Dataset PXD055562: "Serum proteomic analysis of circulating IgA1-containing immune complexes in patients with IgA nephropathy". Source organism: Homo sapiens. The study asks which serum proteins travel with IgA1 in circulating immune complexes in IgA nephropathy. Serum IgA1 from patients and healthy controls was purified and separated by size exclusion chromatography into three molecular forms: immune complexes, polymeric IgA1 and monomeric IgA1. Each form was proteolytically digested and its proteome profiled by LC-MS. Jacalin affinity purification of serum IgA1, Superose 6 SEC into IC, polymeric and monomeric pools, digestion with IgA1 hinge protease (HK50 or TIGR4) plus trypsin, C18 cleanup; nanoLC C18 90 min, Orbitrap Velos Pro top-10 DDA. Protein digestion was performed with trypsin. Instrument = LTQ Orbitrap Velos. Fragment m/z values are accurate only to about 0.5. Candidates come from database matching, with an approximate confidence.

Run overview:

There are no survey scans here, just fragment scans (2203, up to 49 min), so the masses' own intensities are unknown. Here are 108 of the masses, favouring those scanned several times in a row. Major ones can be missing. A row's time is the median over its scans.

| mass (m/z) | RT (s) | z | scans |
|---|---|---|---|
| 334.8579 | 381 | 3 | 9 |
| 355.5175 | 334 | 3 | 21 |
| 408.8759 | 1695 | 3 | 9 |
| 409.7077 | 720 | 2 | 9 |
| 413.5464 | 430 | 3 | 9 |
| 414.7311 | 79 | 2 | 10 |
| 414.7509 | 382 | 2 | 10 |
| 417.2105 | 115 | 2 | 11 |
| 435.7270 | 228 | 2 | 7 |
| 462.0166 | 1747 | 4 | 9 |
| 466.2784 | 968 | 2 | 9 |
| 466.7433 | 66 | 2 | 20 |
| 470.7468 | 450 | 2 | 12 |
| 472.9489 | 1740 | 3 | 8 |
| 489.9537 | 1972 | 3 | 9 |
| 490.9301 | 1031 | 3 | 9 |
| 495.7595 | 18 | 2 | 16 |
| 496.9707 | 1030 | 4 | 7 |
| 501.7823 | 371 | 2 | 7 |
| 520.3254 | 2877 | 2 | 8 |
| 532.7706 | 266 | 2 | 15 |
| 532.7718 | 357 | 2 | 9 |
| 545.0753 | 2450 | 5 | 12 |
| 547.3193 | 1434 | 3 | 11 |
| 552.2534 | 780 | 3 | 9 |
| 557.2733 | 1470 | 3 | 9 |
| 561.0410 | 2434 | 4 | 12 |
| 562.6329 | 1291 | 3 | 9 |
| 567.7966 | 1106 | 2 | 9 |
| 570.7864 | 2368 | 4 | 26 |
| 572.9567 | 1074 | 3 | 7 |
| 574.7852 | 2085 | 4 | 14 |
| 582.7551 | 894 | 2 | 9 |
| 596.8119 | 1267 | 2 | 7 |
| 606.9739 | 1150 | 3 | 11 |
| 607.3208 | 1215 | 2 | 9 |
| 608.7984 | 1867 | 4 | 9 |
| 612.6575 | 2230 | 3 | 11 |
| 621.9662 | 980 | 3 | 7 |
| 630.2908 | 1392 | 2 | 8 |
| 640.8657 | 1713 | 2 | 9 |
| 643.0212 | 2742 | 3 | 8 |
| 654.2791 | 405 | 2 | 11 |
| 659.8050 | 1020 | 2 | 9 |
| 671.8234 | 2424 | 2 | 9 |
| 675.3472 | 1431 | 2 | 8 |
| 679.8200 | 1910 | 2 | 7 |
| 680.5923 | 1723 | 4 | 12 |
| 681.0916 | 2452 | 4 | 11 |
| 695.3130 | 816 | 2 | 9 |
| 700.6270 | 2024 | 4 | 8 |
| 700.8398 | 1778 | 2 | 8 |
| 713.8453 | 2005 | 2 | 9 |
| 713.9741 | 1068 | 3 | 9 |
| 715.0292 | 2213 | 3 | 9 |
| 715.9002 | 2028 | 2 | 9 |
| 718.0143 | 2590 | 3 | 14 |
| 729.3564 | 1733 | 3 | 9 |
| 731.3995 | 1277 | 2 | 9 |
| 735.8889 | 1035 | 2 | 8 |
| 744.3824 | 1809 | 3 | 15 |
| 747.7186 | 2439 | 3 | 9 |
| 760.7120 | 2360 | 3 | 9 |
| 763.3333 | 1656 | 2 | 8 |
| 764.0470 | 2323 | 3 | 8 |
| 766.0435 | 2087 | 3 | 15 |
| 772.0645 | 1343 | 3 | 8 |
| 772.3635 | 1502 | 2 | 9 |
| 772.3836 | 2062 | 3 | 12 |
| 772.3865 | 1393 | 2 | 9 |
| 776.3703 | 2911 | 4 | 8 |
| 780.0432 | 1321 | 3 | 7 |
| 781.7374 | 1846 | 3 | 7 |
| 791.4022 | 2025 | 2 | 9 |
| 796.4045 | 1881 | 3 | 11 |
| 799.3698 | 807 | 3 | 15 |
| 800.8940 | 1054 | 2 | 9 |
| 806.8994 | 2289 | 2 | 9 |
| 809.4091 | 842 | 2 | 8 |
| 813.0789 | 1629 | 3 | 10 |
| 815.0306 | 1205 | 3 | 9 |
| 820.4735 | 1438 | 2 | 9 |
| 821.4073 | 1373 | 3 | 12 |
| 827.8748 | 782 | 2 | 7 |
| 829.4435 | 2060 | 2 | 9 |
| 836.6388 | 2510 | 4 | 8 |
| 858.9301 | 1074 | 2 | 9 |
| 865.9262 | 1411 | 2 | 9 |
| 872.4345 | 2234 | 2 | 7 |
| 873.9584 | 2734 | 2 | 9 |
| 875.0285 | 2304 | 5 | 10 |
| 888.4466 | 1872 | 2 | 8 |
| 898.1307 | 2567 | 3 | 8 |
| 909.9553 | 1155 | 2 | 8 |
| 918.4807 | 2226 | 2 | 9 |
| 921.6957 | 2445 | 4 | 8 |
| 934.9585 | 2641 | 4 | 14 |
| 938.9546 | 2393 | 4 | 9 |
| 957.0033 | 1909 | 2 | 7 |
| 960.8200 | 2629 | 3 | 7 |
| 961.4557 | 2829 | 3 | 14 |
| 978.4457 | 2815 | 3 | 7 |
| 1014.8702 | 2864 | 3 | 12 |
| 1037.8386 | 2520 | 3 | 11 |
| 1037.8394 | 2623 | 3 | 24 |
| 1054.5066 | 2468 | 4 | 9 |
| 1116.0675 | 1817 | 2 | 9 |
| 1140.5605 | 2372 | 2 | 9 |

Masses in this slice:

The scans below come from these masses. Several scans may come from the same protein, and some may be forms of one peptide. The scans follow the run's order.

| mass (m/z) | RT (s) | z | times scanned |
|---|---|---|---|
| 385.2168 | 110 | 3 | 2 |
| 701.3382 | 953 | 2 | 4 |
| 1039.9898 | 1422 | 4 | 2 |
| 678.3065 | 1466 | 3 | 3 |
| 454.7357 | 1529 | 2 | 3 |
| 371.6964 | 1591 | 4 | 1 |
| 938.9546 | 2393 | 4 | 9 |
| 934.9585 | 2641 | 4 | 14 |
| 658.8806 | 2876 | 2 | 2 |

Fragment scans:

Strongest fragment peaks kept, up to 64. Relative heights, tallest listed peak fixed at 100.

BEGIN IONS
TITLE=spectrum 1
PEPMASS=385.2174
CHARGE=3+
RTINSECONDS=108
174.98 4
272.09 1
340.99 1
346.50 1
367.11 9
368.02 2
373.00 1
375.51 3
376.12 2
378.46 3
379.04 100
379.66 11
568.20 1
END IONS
Best match: KSYKNSGTIR (50%)
From: Copine-1 (CPNE1, Q99829), if the peptide is right
Peak assignments: y1 at 174.98, b3 at 379.04

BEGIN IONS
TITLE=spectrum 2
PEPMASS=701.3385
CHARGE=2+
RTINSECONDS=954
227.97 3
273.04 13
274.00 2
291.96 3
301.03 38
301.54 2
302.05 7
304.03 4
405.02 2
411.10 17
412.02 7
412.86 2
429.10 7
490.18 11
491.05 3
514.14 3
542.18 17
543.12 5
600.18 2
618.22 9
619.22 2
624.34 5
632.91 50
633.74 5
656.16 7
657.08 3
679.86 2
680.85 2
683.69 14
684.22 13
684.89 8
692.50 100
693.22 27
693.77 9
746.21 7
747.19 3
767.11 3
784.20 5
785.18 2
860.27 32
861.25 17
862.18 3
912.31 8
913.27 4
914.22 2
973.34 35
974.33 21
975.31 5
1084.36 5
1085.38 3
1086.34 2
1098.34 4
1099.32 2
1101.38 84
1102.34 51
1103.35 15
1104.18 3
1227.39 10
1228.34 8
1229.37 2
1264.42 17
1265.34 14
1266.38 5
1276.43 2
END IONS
Best match: HYQINQQWER (99%)
From: Fibronectin (FN1, P02751)
Peak assignments: a2 at 273.04, b2 at 301.03, y2 at 304.03, b3-H2O at 411.10, b3 at 429.10, y3 at 490.18, y3 13C at 491.05, a4 at 514.14, b4 at 542.18, b4 13C at 543.12, y4-H2O at 600.18, y4 at 618.22, y4 13C at 619.22, y9(2+) at 632.91, b5 at 656.16, b5 13C at 657.08, prec-H2O(2+) at 692.50, prec-NH3(2+) at 693.22, y5 at 746.21, y5 13C at 747.19, b6 at 784.20, b6 13C at 785.18, y6 at 860.27, y6 13C at 861.25, b7 at 912.31, b7 13C at 913.27, y7 at 973.34, y7 13C at 974.33, y8-NH3 at 1084.36, y8-NH3 13C at 1085.38, b8 at 1098.34, b8 13C at 1099.32, y8 at 1101.38, y8 13C at 1102.34, b9 at 1227.39, b9 13C at 1228.34, y9 at 1264.42, y9 13C at 1265.34

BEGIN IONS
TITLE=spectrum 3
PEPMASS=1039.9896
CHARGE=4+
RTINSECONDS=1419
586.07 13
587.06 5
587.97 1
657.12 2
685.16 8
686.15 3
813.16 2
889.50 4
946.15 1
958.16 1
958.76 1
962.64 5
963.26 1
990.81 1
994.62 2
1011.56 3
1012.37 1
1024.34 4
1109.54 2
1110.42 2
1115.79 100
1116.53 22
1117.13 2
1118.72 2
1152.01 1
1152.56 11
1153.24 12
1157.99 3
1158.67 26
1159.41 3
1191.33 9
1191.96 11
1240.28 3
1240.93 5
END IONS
Best match: [Gln->pyro-Glu]-QAQQM[Oxidation]VQPQSPVAVSQSKPGCYDNGKHYQINQQWER (60%)
From: Fibronectin (FN1, P02751), if the peptide is right
Peak assignments: b5 at 586.07, b5 13C at 587.06, a6 at 657.12, b6 at 685.16, b6 13C at 686.15, b7 at 813.16, y22(3+) at 889.50, y26(3+) at 1011.56, y29(3+) at 1115.79, y31(3+) at 1191.33, y32(3+) at 1240.28

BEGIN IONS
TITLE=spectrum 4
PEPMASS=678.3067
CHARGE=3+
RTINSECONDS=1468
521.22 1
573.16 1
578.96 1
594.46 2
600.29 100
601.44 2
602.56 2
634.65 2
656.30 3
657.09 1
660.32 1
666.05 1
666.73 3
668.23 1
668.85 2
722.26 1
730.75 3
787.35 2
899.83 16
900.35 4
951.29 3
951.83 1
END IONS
Best match: MCPQLQQYEM[Oxidation]HGPEGLR (90%)
From: Alpha-2-macroglobulin (A2M, P01023)
Peak assignments: y15(3+) at 600.29, y11(2+) at 666.73, y12(2+) at 730.75, y13(2+) at 787.35, y15(2+) at 899.83, y16(2+) at 951.29

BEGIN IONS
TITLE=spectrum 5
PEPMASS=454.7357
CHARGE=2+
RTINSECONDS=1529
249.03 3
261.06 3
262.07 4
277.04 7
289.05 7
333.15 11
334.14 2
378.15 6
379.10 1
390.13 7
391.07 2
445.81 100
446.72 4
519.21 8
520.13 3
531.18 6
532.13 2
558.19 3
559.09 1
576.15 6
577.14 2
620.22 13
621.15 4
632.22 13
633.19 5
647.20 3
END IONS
Best match: YPVIM[Oxidation]NR (15%); or YPVLM[Oxidation]NR (15%)
From: Olfactory receptor 13F1 (OR13F1, Q8NGS4) (or a close relative), if the peptide is right
Peak assignments for the first candidate: b2 at 261.06, y2 at 289.05, prec-H2O(2+) at 445.81, y4-H2O at 531.18, b5 at 620.22, b5 13C at 621.15

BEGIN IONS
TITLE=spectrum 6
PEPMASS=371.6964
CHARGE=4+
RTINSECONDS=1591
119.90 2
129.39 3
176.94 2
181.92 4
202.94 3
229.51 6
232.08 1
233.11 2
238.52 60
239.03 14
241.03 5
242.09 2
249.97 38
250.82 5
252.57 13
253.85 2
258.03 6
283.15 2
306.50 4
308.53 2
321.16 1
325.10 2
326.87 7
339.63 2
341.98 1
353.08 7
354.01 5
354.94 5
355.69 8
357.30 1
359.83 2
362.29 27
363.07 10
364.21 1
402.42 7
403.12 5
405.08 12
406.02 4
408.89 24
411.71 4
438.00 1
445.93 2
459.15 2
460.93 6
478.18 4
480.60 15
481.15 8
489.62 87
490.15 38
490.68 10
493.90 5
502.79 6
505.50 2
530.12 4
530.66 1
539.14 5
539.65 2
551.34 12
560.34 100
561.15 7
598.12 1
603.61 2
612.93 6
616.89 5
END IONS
Best match: RGIHVDQSDLLCK (45%)
From: Rab5 GDP/GTP exchange factor (RABGEF1, Q9UJ41), if the peptide is right
Peak assignments: y4(2+) at 238.52, y2 at 249.97

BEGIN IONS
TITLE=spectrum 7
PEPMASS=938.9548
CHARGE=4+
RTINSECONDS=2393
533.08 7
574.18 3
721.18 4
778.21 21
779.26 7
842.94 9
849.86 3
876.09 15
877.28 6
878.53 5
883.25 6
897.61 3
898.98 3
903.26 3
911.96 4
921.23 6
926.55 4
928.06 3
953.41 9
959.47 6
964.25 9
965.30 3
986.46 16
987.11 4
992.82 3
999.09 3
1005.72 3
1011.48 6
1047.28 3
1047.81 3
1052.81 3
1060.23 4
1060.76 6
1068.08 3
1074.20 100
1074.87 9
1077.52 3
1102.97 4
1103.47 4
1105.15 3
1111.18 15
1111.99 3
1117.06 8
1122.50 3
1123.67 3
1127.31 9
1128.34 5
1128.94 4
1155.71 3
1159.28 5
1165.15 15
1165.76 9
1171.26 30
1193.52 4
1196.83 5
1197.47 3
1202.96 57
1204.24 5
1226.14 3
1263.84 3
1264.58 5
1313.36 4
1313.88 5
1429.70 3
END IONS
Best match: AAVYQPQPHPQPPPYGHCVTDSGVVYSVGM[Oxidation]QWLK (98%)
From: Fibronectin (FN1, P02751)
Peak assignments: b5 at 533.08, y4 at 574.18, y5 at 721.18, y6 at 778.21, y6 13C at 779.26, b24(3+) at 842.94, b25(3+) at 876.09, y8 at 964.25, y8 13C at 965.30, y29(3+) at 1074.20, y9 at 1127.31, y9 13C at 1128.34, b32(3+) or y31-H2O(3+) at 1165.15, y21(2+) or y31(3+) at 1171.26, b33(3+) at 1202.96

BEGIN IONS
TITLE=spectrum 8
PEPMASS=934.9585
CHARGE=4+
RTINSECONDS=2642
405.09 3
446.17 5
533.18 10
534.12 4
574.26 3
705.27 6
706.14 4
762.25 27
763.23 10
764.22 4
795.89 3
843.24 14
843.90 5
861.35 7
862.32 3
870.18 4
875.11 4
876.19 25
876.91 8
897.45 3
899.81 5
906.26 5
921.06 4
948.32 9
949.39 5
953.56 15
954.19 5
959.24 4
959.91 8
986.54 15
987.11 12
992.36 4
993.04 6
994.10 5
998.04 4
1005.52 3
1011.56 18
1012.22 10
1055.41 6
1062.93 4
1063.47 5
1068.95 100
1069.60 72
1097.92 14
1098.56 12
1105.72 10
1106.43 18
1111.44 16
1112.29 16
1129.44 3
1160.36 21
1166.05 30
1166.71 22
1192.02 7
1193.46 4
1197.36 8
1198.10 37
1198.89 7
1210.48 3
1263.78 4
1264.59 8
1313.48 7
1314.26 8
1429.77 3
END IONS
Compared with scan 7, the neutral mass is about 15.99 Da lighter. The peaks in common include scan 7's b5, b25(3+) and y4. Shifted by that mass, divided by the ion's charge: that scan's y5 to 705.27, y6 to 762.25, y8 to 948.32, y9 to 1111.44, y29(3+) to 1068.95.
Best match: AAVYQPQPHPQPPPYGHCVTDSGVVYSVGMQWLK (99%)
From: Fibronectin (FN1, P02751)
Peak assignments: b4 at 405.09, y3 at 446.17, b5 at 533.18, b5 13C at 534.12, y4 at 574.26, y5 at 705.27, y6 at 762.25, y6 13C at 763.23, b24(3+) or y7-H2O at 843.24, y7 at 861.35, y7 13C at 862.32, b25(3+) at 876.19, y8 at 948.32, y8 13C at 949.39, b9 at 992.36, b29(3+) at 1011.56, y29(3+) at 1068.95, b31(3+) at 1097.92, y9 at 1111.44, y31(3+) at 1166.05, y10 at 1210.48, b24(2+) at 1264.59, b25(2+) at 1313.48

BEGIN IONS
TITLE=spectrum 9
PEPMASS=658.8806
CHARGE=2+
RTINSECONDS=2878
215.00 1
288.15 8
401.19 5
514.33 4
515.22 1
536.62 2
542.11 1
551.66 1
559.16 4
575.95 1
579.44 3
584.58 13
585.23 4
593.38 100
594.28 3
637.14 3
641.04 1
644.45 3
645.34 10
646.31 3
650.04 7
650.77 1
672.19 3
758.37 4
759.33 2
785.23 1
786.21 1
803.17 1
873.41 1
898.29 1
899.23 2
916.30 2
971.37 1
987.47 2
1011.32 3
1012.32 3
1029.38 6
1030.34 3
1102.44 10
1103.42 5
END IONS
Best match: NTALLAWKMIR (45%)
From: ERI1 exoribonuclease 2 (ERI2, A8K979), if the peptide is right
Peak assignments: y2 at 288.15, y3-H2O at 401.19, b6 at 584.58, b9-H2O at 1011.32, b9 at 1029.38, b9 13C at 1030.34

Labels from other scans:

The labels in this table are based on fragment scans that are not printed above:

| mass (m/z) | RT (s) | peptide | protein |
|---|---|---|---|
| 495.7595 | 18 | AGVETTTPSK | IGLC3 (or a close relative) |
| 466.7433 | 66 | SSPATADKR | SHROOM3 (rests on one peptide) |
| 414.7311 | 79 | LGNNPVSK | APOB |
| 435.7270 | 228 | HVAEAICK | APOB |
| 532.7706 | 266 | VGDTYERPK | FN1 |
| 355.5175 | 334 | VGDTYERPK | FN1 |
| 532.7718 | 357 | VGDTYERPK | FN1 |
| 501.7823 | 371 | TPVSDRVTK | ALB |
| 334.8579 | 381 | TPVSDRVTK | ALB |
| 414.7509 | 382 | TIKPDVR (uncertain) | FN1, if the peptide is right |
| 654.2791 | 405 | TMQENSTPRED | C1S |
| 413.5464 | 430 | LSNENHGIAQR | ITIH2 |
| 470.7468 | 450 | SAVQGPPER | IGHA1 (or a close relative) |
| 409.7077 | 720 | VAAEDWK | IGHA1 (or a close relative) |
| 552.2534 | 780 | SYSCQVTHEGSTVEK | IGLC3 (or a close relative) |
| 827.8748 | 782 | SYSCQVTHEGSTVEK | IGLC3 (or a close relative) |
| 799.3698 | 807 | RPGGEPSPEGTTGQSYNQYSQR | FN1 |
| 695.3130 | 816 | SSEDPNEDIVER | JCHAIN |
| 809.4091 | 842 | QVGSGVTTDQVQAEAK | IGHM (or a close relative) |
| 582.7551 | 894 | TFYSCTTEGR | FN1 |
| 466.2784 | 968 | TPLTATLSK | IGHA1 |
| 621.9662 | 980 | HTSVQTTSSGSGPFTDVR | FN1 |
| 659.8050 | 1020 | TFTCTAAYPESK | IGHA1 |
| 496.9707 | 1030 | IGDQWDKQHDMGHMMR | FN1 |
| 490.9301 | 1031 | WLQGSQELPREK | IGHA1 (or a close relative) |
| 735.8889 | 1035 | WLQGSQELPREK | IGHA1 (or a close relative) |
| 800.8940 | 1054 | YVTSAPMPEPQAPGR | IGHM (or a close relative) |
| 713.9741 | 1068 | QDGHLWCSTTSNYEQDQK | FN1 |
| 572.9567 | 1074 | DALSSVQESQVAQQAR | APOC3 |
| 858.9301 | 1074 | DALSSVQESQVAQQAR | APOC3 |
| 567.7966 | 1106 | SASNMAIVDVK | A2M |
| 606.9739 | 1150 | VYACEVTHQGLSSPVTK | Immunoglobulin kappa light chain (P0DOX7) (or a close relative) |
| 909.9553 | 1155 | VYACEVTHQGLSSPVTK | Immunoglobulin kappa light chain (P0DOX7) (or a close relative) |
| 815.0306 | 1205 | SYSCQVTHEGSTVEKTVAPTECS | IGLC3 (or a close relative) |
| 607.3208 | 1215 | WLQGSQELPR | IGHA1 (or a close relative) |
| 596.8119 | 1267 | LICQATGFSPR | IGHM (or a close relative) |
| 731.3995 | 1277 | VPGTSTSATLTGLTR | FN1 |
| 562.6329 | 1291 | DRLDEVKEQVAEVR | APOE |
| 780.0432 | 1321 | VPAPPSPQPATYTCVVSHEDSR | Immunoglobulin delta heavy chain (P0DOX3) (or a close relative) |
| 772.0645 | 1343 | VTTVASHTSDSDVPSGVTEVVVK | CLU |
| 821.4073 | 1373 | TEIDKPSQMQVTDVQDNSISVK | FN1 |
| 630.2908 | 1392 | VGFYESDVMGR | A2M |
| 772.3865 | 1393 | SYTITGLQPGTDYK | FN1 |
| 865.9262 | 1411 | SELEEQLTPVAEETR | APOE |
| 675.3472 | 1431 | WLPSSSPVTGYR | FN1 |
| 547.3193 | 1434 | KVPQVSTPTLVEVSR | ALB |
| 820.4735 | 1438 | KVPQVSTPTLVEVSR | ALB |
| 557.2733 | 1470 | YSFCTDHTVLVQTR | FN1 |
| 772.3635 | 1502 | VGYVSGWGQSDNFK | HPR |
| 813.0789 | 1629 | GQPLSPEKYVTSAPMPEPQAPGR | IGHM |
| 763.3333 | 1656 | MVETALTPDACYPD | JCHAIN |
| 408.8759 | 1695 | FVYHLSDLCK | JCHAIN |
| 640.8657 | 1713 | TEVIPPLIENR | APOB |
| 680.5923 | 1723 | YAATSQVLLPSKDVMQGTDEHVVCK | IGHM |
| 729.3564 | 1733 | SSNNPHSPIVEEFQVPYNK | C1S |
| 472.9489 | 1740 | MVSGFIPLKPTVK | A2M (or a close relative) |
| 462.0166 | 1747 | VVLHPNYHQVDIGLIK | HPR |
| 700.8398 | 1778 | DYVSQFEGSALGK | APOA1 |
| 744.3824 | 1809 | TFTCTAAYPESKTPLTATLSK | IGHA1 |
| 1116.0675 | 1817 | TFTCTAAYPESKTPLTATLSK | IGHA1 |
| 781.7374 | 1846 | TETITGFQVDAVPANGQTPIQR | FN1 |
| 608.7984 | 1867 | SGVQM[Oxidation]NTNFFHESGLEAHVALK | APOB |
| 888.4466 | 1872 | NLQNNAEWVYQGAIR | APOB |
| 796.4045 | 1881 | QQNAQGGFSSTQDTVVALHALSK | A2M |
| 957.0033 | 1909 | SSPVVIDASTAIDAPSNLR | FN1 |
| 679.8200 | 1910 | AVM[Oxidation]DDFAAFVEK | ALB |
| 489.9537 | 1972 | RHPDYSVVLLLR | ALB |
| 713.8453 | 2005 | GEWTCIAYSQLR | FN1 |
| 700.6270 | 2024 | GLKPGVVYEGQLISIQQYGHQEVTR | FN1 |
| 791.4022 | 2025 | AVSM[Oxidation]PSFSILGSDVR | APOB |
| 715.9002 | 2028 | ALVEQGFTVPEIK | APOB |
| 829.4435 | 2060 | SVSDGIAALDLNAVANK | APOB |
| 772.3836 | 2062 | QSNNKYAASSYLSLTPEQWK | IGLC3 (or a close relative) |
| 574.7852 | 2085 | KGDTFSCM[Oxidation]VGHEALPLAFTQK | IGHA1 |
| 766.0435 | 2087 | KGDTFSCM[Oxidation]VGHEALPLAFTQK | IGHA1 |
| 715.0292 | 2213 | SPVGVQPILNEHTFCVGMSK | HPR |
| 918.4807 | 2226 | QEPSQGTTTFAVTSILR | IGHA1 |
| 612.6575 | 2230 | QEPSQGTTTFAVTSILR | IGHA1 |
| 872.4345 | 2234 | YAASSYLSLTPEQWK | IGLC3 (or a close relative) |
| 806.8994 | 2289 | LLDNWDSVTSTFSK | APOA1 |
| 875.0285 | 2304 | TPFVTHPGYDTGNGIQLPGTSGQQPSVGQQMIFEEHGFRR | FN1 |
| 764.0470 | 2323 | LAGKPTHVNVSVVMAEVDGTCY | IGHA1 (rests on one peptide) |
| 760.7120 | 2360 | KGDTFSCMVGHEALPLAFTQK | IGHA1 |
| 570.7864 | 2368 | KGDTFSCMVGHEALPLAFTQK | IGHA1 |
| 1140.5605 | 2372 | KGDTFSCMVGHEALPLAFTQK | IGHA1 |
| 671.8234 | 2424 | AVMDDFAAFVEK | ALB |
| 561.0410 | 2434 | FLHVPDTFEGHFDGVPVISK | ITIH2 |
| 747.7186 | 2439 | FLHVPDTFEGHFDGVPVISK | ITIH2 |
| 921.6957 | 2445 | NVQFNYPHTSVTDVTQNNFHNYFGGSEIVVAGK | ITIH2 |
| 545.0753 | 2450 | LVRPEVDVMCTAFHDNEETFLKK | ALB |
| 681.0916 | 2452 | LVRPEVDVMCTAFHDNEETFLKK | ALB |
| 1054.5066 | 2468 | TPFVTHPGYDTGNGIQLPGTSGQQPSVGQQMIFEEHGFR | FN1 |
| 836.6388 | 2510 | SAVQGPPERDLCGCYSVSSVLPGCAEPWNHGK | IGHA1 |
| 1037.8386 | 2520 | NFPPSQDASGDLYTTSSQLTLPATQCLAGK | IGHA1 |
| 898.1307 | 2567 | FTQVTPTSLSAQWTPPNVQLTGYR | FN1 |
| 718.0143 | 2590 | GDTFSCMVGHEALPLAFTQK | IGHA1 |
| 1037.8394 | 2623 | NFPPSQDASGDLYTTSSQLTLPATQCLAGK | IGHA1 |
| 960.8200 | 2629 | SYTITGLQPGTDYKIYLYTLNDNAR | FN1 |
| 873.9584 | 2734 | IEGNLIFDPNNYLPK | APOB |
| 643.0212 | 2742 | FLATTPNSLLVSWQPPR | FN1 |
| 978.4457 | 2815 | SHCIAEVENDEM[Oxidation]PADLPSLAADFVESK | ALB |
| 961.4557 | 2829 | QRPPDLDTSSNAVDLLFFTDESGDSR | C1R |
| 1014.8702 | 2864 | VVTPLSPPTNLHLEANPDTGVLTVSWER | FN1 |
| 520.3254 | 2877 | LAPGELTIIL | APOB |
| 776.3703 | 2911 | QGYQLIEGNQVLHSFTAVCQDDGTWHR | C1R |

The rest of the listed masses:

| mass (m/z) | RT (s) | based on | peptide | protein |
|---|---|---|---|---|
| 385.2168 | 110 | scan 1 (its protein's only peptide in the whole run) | KSYKNSGTIR (uncertain) | CPNE1, if the peptide is right (rests on one peptide) |
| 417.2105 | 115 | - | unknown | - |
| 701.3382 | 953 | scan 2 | HYQINQQWER | FN1 |
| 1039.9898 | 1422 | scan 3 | [Gln->pyro-Glu]-QAQQM[Oxidation]VQPQSPVAVSQSKPGCYDNGKHYQINQQWER (uncertain) | FN1, if the peptide is right |
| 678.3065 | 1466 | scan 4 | MCPQLQQYEM[Oxidation]HGPEGLR | A2M |
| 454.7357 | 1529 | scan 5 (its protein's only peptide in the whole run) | YPVIM[Oxidation]NR (only a guess) | OR13F1 (or a close relative), if the peptide is right (rests on one peptide) |
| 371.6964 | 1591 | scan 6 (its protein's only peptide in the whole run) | RGIHVDQSDLLCK (only a guess) | RABGEF1, if the peptide is right (rests on one peptide) |
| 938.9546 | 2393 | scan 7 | AAVYQPQPHPQPPPYGHCVTDSGVVYSVGM[Oxidation]QWLK | FN1 |
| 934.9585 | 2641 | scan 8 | AAVYQPQPHPQPPPYGHCVTDSGVVYSVGMQWLK | FN1 |
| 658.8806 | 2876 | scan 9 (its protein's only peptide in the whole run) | NTALLAWKMIR (only a guess) | ERI2, if the peptide is right (rests on one peptide) |

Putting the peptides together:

- Scans 2, 7 and 8: 2 peptides of Fibronectin (FN1, P02751). These scans cover residues 58-67 and 291-324 of its 2477 residues. Scan 3 may belong here too.